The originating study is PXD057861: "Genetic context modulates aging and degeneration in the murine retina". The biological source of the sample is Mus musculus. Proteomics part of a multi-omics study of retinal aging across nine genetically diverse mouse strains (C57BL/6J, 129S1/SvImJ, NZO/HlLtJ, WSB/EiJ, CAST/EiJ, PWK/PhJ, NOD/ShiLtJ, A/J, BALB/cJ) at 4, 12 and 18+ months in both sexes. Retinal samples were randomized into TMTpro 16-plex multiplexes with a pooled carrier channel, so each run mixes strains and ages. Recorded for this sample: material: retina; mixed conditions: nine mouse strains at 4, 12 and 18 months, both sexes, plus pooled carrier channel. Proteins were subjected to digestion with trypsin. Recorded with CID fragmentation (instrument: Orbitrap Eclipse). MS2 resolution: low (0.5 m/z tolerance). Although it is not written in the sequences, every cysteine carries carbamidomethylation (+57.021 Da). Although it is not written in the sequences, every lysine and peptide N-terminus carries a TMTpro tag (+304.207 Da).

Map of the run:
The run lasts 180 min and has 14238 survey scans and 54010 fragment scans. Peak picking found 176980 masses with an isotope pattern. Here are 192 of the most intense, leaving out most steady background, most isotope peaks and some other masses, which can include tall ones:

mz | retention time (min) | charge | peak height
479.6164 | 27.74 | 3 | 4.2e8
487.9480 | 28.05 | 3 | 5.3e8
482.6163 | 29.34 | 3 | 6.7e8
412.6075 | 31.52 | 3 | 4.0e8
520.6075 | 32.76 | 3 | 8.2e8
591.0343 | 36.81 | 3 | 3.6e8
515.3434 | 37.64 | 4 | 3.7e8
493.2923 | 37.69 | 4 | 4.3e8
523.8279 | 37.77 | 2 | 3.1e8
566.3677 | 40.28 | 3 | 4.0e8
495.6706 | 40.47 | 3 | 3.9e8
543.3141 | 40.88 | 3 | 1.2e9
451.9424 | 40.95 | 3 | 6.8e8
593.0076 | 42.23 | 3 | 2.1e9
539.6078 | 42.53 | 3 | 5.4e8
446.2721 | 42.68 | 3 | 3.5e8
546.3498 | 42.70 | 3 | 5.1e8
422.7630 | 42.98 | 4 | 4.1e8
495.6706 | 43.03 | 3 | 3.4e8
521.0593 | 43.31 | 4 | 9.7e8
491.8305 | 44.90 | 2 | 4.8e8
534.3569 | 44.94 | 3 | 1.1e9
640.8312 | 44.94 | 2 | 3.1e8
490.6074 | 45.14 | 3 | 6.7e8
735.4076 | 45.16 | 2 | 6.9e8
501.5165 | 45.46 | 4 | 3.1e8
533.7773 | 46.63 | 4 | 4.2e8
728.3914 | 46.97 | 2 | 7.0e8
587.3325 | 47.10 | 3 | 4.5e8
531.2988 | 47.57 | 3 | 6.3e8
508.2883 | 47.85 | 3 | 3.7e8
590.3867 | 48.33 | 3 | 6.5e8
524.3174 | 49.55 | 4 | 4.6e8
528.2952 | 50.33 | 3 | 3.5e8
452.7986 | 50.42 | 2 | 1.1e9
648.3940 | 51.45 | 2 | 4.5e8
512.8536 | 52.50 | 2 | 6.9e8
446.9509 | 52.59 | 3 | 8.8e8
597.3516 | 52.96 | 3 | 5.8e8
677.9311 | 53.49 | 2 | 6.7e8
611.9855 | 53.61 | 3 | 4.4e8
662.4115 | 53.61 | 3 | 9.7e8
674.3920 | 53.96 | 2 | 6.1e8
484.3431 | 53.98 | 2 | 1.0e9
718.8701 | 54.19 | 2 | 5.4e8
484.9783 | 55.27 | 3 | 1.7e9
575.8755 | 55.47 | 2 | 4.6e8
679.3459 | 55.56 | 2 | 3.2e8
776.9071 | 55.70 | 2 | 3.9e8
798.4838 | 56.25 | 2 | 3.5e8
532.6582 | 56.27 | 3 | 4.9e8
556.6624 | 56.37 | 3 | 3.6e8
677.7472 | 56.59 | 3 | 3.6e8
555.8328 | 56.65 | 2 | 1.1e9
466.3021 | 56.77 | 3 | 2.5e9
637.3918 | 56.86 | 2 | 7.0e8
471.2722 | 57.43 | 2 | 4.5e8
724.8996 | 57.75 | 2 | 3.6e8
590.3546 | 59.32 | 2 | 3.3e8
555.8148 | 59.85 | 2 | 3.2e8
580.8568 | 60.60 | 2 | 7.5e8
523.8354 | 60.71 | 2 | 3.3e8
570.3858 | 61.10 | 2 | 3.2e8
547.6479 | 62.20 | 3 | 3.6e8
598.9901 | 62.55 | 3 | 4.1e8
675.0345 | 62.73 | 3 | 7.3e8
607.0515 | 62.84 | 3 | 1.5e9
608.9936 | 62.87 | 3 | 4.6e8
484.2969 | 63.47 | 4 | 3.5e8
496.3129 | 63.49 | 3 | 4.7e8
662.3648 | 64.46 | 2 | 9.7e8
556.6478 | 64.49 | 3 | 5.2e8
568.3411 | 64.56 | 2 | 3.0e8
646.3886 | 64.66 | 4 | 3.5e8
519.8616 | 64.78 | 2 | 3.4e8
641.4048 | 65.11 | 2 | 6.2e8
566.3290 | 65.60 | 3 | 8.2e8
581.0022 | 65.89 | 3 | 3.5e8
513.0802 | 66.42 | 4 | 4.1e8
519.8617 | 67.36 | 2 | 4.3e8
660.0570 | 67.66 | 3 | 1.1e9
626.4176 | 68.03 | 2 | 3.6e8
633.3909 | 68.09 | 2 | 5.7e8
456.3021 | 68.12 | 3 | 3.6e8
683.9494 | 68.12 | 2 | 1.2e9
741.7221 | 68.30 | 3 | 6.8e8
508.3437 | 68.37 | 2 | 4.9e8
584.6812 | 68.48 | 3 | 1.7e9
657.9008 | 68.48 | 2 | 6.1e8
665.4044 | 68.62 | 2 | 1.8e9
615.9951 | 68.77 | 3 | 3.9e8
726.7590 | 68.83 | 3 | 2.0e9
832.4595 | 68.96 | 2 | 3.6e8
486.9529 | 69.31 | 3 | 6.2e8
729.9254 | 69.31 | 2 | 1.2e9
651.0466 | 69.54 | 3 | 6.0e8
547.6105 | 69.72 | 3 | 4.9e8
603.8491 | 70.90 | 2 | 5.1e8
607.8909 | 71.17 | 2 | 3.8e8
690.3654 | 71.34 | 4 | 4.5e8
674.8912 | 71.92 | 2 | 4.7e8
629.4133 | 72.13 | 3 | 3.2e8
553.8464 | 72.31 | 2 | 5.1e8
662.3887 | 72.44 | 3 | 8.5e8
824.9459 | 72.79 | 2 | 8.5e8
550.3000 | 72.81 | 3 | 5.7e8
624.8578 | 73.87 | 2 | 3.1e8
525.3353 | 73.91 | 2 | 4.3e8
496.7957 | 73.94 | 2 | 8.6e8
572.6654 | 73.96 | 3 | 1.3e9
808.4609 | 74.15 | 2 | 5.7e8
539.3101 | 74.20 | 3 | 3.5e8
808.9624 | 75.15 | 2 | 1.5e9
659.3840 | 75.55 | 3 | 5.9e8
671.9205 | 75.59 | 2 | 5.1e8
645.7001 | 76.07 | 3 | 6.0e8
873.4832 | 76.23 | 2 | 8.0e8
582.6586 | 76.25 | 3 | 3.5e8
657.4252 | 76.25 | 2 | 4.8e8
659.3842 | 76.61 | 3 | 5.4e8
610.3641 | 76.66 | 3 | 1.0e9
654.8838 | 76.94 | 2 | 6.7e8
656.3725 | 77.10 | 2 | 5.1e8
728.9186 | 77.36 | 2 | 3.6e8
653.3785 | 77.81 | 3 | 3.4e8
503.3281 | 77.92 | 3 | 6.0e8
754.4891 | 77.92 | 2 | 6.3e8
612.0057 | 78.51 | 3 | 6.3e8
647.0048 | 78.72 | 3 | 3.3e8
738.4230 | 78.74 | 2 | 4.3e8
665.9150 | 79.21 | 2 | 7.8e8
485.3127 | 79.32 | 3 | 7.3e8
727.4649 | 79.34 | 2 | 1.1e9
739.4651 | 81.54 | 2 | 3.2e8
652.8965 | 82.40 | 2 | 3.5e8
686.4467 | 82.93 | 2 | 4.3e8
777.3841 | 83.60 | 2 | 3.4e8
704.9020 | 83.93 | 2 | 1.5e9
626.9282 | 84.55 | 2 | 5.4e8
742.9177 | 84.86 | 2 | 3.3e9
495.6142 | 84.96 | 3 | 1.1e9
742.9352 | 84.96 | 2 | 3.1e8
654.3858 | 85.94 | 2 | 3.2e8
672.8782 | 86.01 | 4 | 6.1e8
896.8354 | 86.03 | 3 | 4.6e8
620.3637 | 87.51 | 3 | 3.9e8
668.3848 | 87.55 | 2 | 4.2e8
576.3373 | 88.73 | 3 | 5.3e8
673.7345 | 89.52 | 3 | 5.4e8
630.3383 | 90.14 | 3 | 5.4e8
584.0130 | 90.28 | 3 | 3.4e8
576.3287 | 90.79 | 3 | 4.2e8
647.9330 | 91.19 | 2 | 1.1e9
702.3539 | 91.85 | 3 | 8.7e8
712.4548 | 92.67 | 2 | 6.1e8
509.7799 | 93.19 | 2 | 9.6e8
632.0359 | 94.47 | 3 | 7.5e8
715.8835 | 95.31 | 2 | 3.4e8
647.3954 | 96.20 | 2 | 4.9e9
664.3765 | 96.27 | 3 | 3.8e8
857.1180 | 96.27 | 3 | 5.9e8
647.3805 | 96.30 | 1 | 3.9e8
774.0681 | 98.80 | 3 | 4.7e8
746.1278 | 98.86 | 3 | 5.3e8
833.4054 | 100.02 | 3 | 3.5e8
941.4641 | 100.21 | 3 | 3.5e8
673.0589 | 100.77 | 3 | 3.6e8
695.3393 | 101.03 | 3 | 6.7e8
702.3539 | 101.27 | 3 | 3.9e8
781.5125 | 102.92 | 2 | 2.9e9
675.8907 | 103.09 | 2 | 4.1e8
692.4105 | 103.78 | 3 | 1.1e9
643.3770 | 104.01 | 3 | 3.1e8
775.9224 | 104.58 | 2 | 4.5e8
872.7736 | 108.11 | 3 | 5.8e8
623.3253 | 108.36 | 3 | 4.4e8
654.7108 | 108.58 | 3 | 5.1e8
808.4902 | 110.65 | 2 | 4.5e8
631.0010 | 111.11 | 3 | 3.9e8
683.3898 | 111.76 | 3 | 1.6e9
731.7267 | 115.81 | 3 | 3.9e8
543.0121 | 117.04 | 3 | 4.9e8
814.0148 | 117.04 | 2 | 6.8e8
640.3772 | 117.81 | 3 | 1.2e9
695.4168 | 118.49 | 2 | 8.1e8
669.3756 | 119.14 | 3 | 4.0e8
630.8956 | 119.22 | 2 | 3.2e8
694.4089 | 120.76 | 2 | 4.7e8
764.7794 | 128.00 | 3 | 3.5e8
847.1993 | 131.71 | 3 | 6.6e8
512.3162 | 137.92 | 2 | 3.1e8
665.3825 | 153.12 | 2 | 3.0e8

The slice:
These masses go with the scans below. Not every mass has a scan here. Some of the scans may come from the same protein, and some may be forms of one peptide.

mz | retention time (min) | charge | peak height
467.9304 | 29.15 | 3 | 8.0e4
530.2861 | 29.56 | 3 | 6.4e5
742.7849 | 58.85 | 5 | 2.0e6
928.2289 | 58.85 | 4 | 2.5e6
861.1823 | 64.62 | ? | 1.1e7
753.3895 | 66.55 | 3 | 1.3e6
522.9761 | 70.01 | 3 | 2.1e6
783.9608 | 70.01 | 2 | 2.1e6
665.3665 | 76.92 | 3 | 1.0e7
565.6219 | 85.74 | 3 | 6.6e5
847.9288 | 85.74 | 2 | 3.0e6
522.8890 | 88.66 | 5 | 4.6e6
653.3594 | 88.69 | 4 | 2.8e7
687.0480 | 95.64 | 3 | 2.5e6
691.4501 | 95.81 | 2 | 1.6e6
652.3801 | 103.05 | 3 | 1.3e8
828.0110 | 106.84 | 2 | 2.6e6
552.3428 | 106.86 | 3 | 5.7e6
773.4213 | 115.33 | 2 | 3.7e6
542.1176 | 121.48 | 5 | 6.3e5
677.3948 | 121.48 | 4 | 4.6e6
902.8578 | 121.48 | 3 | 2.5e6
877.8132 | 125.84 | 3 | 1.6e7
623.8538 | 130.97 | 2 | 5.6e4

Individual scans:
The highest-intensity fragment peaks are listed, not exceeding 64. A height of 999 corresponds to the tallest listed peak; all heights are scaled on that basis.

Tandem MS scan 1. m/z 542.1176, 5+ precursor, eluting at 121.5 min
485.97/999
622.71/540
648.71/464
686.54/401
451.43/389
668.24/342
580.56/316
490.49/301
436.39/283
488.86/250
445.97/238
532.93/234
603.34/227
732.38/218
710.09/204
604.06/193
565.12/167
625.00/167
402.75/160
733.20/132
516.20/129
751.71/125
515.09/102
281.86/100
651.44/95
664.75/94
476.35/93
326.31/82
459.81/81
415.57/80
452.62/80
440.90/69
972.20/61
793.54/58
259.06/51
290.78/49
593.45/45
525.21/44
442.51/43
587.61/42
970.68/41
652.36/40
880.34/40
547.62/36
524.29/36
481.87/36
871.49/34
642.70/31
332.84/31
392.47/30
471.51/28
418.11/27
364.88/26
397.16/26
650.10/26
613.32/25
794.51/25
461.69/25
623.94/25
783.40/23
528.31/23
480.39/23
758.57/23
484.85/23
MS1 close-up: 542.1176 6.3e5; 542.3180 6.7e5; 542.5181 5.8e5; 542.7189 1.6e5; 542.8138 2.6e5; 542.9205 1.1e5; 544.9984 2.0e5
Peak identities: 326.31: y3 2+; 442.51: b1; 451.43: y1; 452.62: y1 isotope; 490.49: b6 2+; 580.56: y2; 603.34: b8 2+; 622.71: y9 2+; 651.44: y3; 652.36: y3 isotope; 668.24: b9 2+; 732.38: b10 2+; 751.71: y11 2+; 783.40: b4; 972.20: b15 2+
Likeliest peptide: HPDEPVLLEEPVVLALAEK
Confidence: very high
Source protein: Aldo-keto reductase family 1 member A1 (Akr1a1, Q9JII6)

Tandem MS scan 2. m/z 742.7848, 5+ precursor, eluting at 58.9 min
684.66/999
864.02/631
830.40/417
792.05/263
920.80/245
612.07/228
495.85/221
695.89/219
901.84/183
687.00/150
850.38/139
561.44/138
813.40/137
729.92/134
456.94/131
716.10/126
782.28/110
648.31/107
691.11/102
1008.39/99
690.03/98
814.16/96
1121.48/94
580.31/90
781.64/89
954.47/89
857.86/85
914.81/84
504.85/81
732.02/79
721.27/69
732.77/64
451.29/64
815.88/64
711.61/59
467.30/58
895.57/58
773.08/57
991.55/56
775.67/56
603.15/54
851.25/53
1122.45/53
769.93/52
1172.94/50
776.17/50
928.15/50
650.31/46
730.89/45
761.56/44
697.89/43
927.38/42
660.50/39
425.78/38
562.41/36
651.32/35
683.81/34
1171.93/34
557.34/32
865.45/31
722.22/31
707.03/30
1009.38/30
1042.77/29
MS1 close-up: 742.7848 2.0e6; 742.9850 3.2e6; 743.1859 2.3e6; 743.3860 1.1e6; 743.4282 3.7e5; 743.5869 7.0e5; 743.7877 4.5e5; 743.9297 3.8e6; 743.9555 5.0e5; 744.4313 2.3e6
Peak identities: 451.29: y1; 504.85: b7 2+; 561.44: b8 2+; 580.31: y2; 650.31: b3; 684.66: y6 2+; 697.89: b11 2+; 721.27: b4; 722.22: b4 isotope; 792.05: y12 3+; 813.40: y8 2+; 830.40: y13 3+; 850.38: b5; 851.25: b5 isotope; 864.02: y14 3+; 901.84: y15 3+; 920.80: y16 3+; 954.47: y17 3+; 1008.39: b7; 1009.38: b7 isotope; 1121.48: b8; 1122.45: b8 isotope
Likeliest peptide: DDDAETGLTDGEEKEEPKEEEK
Confidence: very high
Source protein: Synaptotagmin-1 (Syt1, P46096)

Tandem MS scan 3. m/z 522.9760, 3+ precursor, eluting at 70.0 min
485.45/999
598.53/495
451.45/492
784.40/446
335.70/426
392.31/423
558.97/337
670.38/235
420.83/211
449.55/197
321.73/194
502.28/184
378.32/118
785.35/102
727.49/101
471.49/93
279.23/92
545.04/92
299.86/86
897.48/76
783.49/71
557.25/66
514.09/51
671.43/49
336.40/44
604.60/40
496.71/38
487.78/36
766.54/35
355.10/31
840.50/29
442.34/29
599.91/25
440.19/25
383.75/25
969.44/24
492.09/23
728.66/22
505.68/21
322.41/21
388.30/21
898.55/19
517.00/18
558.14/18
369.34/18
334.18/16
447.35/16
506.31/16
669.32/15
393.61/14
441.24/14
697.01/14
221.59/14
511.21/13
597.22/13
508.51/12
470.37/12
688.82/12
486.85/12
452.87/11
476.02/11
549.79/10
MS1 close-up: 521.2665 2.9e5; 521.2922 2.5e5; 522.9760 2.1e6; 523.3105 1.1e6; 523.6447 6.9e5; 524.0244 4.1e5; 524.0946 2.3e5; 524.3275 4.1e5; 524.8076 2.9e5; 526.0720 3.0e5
Peak identities: 279.23: b2 2+; 299.86: y2 2+; 335.70: b3 2+; 392.31: b4 2+; 420.83: b5 2+; 442.34: b1; 449.55: y5 2+; 451.45: y1; 485.45: b6 2+; 505.68: y6 2+; 557.25: b2; 558.14: b2 isotope; 558.97: b7 2+; 598.53: y2; 670.38: b3; 671.43: b3 isotope; 727.49: y3; 728.66: y3 isotope; 783.49: b4; 784.40: y4; 785.35: y4 isotope; 840.50: b5; 897.48: y5; 898.55: y5 isotope; 969.44: b6
Likeliest peptide: HDIIGEFK
Confidence: very high
Source protein: Synaptotagmin-1 (Syt1, P46096)

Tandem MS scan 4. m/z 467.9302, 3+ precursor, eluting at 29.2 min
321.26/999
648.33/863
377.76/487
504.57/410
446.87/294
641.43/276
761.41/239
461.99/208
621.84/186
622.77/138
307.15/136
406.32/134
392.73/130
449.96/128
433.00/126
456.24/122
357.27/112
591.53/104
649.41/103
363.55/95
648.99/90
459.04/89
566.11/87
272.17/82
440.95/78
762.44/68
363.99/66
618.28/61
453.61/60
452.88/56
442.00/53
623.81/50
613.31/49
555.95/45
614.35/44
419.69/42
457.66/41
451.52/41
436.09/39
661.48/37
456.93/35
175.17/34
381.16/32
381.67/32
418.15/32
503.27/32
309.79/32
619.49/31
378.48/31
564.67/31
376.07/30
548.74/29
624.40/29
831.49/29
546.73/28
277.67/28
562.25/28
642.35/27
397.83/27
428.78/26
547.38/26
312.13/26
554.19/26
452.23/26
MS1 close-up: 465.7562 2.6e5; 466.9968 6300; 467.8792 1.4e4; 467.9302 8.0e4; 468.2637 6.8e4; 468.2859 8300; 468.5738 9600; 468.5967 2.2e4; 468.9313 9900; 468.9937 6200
Peak identities: 175.17: y1; 321.26: b3 2+; 357.27: y3-H2O; 377.76: b4 2+; 406.32: b5 2+; 449.96: y8 2+; 504.57: b2; 591.53: y5; 624.40: b3-NH3; 641.43: b3; 642.35: b3 isotope; 648.33: y6; 761.41: y7; 762.44: y7 isotope
Likeliest peptide: AQHLGESTVR
Confidence: very high
Source protein: ATP synthase F(1) complex catalytic subunit beta, mitochondrial (Atp5f1b, P56480)

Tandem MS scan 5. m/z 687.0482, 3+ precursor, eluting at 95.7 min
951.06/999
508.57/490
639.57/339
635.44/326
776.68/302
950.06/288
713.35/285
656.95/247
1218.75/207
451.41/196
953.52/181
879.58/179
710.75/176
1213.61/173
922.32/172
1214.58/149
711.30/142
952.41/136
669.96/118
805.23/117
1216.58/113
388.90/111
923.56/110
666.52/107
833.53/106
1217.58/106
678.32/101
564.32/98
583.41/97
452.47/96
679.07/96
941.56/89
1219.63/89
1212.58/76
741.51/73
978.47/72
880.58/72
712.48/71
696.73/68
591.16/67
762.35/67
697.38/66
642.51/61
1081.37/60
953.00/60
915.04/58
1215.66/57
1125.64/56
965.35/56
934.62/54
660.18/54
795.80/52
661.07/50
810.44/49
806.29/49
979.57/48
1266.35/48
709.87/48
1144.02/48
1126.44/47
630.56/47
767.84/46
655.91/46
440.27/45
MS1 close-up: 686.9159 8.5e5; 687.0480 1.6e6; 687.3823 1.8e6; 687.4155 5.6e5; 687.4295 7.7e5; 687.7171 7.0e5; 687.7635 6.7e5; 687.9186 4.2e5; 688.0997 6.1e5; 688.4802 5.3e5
Peak identities: 451.41: y1; 508.57: y2; 591.16: y8 2+; 639.57: y3; 642.51: b9 2+; 711.30: b10 2+; 776.68: y4 or b11 2+; 805.23: b12 2+; 833.53: y5; 879.58: b5; 880.58: b5 isotope; 934.62: y6; 1125.64: b7
Likeliest peptide: FQVAEVFTGHMGK
Confidence: very high
Source protein: ATP synthase F(1) complex catalytic subunit beta, mitochondrial (Atp5f1b, P56480)

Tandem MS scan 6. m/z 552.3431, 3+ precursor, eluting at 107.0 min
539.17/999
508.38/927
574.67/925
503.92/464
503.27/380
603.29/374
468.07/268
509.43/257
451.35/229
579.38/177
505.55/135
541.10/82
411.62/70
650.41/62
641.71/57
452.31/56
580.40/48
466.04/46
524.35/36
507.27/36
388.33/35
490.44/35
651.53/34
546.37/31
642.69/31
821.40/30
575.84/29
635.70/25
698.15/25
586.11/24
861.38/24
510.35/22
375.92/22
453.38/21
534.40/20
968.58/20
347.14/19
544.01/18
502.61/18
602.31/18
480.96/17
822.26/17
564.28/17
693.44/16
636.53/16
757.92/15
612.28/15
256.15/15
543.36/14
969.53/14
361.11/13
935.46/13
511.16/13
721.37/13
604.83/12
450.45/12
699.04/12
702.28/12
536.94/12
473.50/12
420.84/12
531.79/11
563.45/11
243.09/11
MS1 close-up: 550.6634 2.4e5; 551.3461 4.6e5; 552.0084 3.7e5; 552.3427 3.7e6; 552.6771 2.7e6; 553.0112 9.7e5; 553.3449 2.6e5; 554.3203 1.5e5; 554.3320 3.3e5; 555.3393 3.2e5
Peak identities: 451.35: y1; 452.31: y1 isotope; 468.07: b6 2+; 490.44: y2-H2O; 503.27: b7 2+; 508.38: y2; 509.43: y2 isotope; 539.17: b8 2+; 574.67: b9 2+; 579.38: y3; 580.40: y3 isotope; 603.29: b10 2+; 650.41: y4; 821.40: b5; 822.26: b5 isotope
Likeliest peptide: LFNAALAAAGK
Confidence: very high
Source protein: Cyclic nucleotide-gated channel beta-1 (Cngb1, E1AZ71)

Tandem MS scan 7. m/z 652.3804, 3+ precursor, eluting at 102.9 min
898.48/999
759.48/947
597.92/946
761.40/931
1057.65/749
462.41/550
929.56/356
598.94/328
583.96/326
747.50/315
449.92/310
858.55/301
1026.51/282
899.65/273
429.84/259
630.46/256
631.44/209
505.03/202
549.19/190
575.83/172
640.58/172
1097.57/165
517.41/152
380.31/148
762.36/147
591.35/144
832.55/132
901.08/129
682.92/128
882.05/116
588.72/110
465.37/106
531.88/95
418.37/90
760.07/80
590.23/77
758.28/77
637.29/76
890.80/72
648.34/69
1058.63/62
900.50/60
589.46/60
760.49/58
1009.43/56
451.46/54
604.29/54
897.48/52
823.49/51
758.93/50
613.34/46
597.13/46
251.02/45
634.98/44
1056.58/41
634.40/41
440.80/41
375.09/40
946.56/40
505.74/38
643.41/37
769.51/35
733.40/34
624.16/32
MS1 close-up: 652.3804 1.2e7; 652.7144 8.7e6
Against scan 4, this peptide measures about 553.35 Da heavier. Shared peaks include that scan's y5, y6, y7 and y8 2+. Moved by the same mass, divided by the ion's charge: scan 4's b2 to 1057.65 (b7 here), b3 2+ to 597.92 (b8 2+ here), b5 2+ to 682.92 (b10 2+ here).
Peak identities: 375.09: y3; 380.31: b4 2+; 418.37: b1; 429.84: b5 2+; 440.80: y8-H2O 2+; 449.92: y8 2+; 462.41: y4; 465.37: b6 2+; 517.41: b2; 549.19: y10 2+; 591.35: y5; 597.92: b8 2+; 630.46: b3; 648.34: y6; 682.92: b10 2+; 747.50: b11 2+; 759.48: b4; 761.40: y7; 762.36: y7 isotope; 769.51: y14 2+; 832.55: b13-H2O 2+; 858.55: b5; 882.05: b14-H2O 2+; 898.48: y8; 899.65: y8 isotope; 929.56: b6; 1026.51: y9; 1057.65: b7; 1058.63: b7 isotope; 1097.57: y10
Likeliest peptide: LVLEVAQHLGESTVR
Confidence: very high
Source protein: ATP synthase F(1) complex catalytic subunit beta, mitochondrial (Atp5f1b, P56480)

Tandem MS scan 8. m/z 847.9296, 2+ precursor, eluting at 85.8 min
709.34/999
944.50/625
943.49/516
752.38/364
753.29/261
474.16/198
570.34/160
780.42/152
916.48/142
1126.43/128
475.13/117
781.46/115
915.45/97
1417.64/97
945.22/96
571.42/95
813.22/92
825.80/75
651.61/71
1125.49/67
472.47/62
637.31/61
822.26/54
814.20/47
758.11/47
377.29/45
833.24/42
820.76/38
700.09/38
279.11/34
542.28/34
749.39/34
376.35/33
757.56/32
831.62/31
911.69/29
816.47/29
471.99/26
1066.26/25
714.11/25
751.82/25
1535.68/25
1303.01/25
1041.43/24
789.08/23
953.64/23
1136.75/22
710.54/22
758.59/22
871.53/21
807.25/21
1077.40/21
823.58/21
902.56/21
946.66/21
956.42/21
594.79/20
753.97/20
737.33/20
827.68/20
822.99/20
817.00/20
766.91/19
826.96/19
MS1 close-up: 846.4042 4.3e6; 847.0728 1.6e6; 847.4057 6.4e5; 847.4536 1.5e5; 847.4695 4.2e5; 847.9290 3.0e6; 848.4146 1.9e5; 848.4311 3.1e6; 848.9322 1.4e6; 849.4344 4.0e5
Peak identities: 279.11: y2; 376.35: b1; 542.28: a3; 570.34: b3; 637.31: y5-H2O; 709.34: b10 2+; 752.38: y6; 780.42: b5; 915.45: y7; 943.49: b6; 1125.49: y9
Likeliest peptide: AGHPLYPFNDPY
Confidence: very high
Source protein: Aldo-keto reductase family 1 member A1 (Akr1a1, Q9JII6)

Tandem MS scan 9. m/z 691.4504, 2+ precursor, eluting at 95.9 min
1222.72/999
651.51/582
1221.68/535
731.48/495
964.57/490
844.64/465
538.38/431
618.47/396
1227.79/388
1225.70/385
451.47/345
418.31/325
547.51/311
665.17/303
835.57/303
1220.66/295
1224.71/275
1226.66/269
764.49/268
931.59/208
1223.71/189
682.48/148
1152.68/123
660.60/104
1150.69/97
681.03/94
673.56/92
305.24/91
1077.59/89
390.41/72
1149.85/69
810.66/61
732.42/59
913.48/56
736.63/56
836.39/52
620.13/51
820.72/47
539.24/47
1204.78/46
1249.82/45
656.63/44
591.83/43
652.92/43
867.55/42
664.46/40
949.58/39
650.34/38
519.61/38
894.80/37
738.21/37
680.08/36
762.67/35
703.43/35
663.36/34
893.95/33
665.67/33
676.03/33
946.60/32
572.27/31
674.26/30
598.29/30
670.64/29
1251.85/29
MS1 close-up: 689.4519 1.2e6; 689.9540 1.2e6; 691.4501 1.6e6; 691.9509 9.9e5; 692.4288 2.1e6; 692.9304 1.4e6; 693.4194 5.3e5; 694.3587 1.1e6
Peak identities: 390.41: a1; 418.31: b1; 451.47: y1; 538.38: y2; 539.24: y2 isotope; 547.51: b2; 618.47: b3; 651.51: y3; 682.48: parent-H2O 2+; 731.48: b4; 732.42: b4 isotope; 764.49: y4; 835.57: y5; 836.39: y5 isotope; 844.64: b5; 913.48: b6-H2O; 931.59: b6; 946.60: y6-H2O; 964.57: y6
Likeliest peptide: LEAILSK
Confidence: very high
Source protein: Cyclic nucleotide-gated channel beta-1 (Cngb1, E1AZ71) (or a close relative)

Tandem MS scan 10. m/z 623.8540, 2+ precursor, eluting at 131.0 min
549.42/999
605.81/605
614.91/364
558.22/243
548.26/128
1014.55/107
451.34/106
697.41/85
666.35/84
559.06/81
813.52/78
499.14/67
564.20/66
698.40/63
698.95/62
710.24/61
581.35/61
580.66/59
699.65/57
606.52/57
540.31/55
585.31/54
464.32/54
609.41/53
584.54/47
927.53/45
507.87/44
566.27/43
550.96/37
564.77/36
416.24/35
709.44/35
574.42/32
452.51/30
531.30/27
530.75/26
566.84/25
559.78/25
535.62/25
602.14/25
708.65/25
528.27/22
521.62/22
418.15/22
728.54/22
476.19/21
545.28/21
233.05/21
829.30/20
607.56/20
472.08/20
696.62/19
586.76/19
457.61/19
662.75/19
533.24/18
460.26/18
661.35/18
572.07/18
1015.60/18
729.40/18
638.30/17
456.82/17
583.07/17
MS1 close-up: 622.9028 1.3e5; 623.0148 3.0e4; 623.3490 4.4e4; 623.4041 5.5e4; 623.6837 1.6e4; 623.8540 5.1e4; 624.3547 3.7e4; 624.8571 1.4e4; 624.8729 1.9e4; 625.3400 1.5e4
Peak identities: 233.05: y2; 416.24: y4-H2O; 564.20: y5-NH3; 581.35: y5; 614.91: parent-H2O 2+; 666.35: b3; 813.52: b4; 829.30: y7; 927.53: b5; 1014.55: b6; 1015.60: b6 isotope
Likeliest peptide: LTFFNSTL
Confidence: very high
Source protein: Cytosolic 10-formyltetrahydrofolate dehydrogenase (Aldh1l1, Q8R0Y6)

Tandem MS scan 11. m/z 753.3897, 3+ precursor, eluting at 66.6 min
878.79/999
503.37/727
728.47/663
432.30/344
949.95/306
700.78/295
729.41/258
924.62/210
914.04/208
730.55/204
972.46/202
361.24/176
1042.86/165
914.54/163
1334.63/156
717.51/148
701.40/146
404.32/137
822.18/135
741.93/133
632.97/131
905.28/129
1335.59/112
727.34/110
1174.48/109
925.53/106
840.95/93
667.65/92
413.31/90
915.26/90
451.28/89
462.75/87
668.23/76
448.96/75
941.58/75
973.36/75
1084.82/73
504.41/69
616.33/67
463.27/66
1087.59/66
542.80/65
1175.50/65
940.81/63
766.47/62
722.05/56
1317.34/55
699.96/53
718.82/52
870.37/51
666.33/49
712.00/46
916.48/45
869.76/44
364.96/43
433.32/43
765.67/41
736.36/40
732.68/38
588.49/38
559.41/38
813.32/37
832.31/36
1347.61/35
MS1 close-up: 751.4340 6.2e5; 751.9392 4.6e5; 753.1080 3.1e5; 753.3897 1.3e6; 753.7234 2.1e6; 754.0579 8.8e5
Peak identities: 361.24: y3; 404.32: b1; 413.31: b5 2+; 432.30: y4; 433.32: y4 isotope; 503.37: b2 or y5; 616.33: y6; 667.65: y13 2+; 700.78: b11 2+; 717.51: y14 2+; 728.47: b4; 729.41: b4 isotope; 822.18: b13 2+; 878.79: y17 2+ or b14 2+; 905.28: b15-H2O 2+; 914.04: b15 2+; 924.62: b6; 925.53: b6 isotope; 949.95: b16 2+; 972.46: y10; 973.36: y10 isotope; 1042.86: b18 2+; 1087.59: y11; 1174.48: y12; 1175.50: y12 isotope; 1334.63: y13; 1335.59: y13 isotope
Likeliest peptide: VVPQPVCSN[Deamidated]GGQNLAAGER
Confidence: high
Source protein: Cyclic nucleotide-gated channel beta-1 (Cngb1, E1AZ71)

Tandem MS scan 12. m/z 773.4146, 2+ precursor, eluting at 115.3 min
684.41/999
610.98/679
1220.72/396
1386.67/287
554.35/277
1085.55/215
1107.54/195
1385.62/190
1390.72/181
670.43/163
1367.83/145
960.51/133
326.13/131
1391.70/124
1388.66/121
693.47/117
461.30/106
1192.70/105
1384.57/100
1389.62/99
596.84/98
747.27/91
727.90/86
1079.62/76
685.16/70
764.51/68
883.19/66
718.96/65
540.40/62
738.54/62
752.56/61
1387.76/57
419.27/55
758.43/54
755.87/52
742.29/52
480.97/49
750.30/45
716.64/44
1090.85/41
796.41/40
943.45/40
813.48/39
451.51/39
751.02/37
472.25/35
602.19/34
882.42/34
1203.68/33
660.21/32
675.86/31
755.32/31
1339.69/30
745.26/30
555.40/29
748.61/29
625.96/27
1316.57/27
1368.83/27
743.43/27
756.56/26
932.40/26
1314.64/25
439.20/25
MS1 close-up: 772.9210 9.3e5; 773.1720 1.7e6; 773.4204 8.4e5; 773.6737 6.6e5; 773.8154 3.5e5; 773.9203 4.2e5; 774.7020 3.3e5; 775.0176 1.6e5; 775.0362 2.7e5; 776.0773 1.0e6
Peak identities: 326.13: y2; 439.20: y3; 461.30: b1; 540.40: b2-H2O; 554.35: b7 2+; 610.98: b8 2+; 684.41: b9 2+; 764.51: parent-H2O 2+; 796.41: b5-NH3; 813.48: b5; 943.45: b6-NH3; 960.51: b6; 1079.62: a7; 1085.55: y9; 1107.54: b7; 1192.70: a8; 1203.68: b8-NH3; 1220.72: b8; 1367.83: b9; 1368.83: b9 isotope
Likeliest peptide: RPPSAFFLFC
Confidence: very high
Source protein: High mobility group protein B1 (Hmgb1, P63158) (or a close relative)

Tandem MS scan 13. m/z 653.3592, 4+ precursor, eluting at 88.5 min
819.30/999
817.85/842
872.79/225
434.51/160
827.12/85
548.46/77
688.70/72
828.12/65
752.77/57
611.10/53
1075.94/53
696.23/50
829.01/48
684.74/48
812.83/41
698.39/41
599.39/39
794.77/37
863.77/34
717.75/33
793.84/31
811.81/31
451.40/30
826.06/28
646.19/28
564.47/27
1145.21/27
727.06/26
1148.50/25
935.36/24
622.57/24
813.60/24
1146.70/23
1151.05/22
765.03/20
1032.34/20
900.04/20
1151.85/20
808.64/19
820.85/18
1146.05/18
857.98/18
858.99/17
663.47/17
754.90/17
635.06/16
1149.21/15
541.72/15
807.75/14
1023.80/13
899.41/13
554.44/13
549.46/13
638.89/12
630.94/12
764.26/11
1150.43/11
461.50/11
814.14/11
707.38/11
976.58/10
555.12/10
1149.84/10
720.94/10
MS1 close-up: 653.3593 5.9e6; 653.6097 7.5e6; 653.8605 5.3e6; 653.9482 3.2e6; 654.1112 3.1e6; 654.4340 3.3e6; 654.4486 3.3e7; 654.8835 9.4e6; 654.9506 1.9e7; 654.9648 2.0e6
Peak identities: 434.51: y4 2+; 451.40: y1; 548.46: y2; 549.46: y2 isotope; 611.10: b8 2+; 826.06: y10 2+; 872.79: b12 2+
Likeliest peptide: RPPSAFFLFCSEYRPK
Confidence: very high
Source protein: High mobility group protein B1 (Hmgb1, P63158)

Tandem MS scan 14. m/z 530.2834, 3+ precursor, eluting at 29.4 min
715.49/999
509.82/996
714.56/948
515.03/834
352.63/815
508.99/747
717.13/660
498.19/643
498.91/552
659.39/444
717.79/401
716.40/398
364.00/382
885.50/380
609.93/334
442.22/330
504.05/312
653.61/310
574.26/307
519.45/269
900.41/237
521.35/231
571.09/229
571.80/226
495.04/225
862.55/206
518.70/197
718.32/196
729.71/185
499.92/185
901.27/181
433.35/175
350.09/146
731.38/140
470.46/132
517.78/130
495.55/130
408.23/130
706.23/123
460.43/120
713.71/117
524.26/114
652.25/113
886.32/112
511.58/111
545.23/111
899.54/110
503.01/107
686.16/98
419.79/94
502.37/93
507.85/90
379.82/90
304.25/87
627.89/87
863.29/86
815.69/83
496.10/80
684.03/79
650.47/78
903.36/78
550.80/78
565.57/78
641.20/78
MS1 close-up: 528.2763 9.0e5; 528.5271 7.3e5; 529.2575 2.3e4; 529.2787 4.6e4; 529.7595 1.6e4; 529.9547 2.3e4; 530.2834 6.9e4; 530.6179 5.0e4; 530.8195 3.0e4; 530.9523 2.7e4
Peak identities: 352.63: b4 2+; 442.22: y4; 509.82: b8 2+; 565.57: b9-H2O 2+; 574.26: b9 2+; 609.93: b10 2+; 650.47: b11-H2O 2+; 659.39: b11 2+; 885.50: y9; 886.32: y9 isotope; 903.36: b7
Likeliest peptide: ARGDAGADEAVPR
Confidence: very low
Source protein: DOMON domain-containing protein FRRS1L (Frrs1l, B1AXV0), if the peptide is right

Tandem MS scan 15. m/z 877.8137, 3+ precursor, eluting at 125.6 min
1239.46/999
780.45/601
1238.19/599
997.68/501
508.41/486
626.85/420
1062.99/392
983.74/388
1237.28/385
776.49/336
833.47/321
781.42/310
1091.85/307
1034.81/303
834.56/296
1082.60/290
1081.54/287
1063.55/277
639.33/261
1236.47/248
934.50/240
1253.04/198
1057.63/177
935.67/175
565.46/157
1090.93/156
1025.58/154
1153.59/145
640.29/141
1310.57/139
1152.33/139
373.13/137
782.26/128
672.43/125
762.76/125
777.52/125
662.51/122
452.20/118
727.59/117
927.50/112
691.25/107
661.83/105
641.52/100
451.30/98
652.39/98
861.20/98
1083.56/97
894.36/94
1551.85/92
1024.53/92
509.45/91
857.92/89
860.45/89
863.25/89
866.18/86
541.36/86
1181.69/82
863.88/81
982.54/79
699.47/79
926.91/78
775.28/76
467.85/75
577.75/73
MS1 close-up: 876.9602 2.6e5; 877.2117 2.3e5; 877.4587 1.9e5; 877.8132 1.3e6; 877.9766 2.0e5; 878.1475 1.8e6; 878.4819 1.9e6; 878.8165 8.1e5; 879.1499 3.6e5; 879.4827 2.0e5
Against scan 5, the neutral mass is about 572.30 Da heavier. Shared peaks include scan 5's y1, y2, y3, y5 and y6.
Peak identities: 451.30: y1; 452.20: b1; 467.85: y6 2+; 508.41: y2; 509.45: y2 isotope; 541.36: y7 2+; 565.46: b2; 639.33: y3; 640.29: y3 isotope; 652.39: b3; 661.83: b9 2+; 691.25: y10 2+; 727.59: y17 3+; 776.49: y4; 777.52: y4 isotope; 780.45: b4; 781.42: b4 isotope; 833.47: y5; 860.45: b5-NH3; 926.91: y14 2+; 934.50: y6; 935.67: y6 isotope; 1024.53: b6; 1062.99: b16 2+; 1063.55: y7-H2O; 1081.54: y7; 1090.93: b17 2+ or y17 2+
Likeliest peptide: FLSQPFQVAEVFTGHMGK
Confidence: very high
Source protein: ATP synthase F(1) complex catalytic subunit beta, mitochondrial (Atp5f1b, P56480)

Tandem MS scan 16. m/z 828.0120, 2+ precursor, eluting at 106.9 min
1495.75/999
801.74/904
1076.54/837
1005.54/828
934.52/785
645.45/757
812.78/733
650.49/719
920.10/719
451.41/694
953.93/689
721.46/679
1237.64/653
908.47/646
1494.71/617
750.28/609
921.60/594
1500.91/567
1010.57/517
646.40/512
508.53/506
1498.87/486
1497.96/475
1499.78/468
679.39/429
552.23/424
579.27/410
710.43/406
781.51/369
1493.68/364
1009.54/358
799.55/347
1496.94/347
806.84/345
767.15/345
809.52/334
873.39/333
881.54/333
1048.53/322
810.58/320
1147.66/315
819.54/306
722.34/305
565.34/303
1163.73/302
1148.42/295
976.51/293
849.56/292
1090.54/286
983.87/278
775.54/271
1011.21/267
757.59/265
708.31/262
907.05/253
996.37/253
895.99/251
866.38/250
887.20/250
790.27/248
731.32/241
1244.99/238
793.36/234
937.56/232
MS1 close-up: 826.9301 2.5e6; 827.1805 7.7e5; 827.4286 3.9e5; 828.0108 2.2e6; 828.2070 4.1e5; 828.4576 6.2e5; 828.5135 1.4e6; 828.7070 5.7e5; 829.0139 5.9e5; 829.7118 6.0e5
Same neutral mass as scan 6, in a different charge state and at about the same time. Recurring here: that scan's y1, y2, y3 and y4.
Peak identities: 451.41: y1; 508.53: y2; 565.34: b2; 579.27: y3; 650.49: y4; 679.39: b3; 721.46: y5; 722.34: y5 isotope; 750.28: b4; 793.36: a5; 934.52: b6; 976.51: y8; 1005.54: b7; 1076.54: b8; 1090.54: y9; 1147.66: b9; 1237.64: y10
Likeliest peptide: LFNAALAAAGK
Confidence: very high
Source protein: Cyclic nucleotide-gated channel beta-1 (Cngb1, E1AZ71)

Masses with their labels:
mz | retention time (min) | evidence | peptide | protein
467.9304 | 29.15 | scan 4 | AQHLGESTVR | Atp5f1b
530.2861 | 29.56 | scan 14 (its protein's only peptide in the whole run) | ARGDAGADEAVPR (only a guess) | Frrs1l, if the peptide is right (rests on one peptide)
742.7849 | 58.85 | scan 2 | DDDAETGLTDGEEKEEPKEEEK | Syt1
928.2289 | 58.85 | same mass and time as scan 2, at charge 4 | DDDAETGLTDGEEKEEPKEEEK | Syt1
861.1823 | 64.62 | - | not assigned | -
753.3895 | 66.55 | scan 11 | VVPQPVCSN[Deamidated]GGQNLAAGER | Cngb1
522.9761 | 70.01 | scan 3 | HDIIGEFK | Syt1
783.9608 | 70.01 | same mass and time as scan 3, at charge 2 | HDIIGEFK | Syt1
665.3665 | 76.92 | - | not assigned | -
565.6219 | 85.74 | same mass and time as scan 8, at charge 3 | AGHPLYPFNDPY | Akr1a1
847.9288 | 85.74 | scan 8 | AGHPLYPFNDPY | Akr1a1
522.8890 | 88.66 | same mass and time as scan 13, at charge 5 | RPPSAFFLFCSEYRPK | Hmgb1
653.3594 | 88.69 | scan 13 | RPPSAFFLFCSEYRPK | Hmgb1
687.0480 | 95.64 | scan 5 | FQVAEVFTGHMGK | Atp5f1b
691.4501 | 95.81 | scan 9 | LEAILSK | Cngb1 (or a close relative)
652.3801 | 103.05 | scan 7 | LVLEVAQHLGESTVR | Atp5f1b
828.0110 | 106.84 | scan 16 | LFNAALAAAGK | Cngb1
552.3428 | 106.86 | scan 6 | LFNAALAAAGK | Cngb1
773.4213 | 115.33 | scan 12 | RPPSAFFLFC | Hmgb1 (or a close relative)
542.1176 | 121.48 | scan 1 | HPDEPVLLEEPVVLALAEK | Akr1a1
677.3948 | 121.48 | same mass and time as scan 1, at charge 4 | HPDEPVLLEEPVVLALAEK | Akr1a1
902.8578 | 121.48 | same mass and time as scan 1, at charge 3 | HPDEPVLLEEPVVLALAEK | Akr1a1
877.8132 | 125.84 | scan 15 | FLSQPFQVAEVFTGHMGK | Atp5f1b
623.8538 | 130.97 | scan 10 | LTFFNSTL | Aldh1l1

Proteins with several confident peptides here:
- Scans 1 and 8: 2 peptides of Aldo-keto reductase family 1 member A1 (Akr1a1, Q9JII6). These scans cover residues 222-240 and 314-325 of its 325 residues.
- Scans 2 and 3: 2 peptides of Synaptotagmin-1 (Syt1, P46096). These scans cover residues 120-141 and 237-244 of its 421 residues.
- Scans 4, 5, 7 and 15: 4 peptides of ATP synthase F(1) complex catalytic subunit beta, mitochondrial (Atp5f1b, P56480). These scans cover residues 95-109 and 463-480 of its 529 residues.
- Scans 6, 9, 11 and 16: 3 peptides of Cyclic nucleotide-gated channel beta-1 (Cngb1, E1AZ71). These scans cover residues 145-163, 855-861 and 1184-1194 of its 1325 residues. 1 of the peptides could also come from a close relative.
- Scans 12 and 13: 2 peptides of High mobility group protein B1 (Hmgb1, P63158). These scans cover residues 97-112 of its 215 residues. 1 of the peptides could also come from a close relative.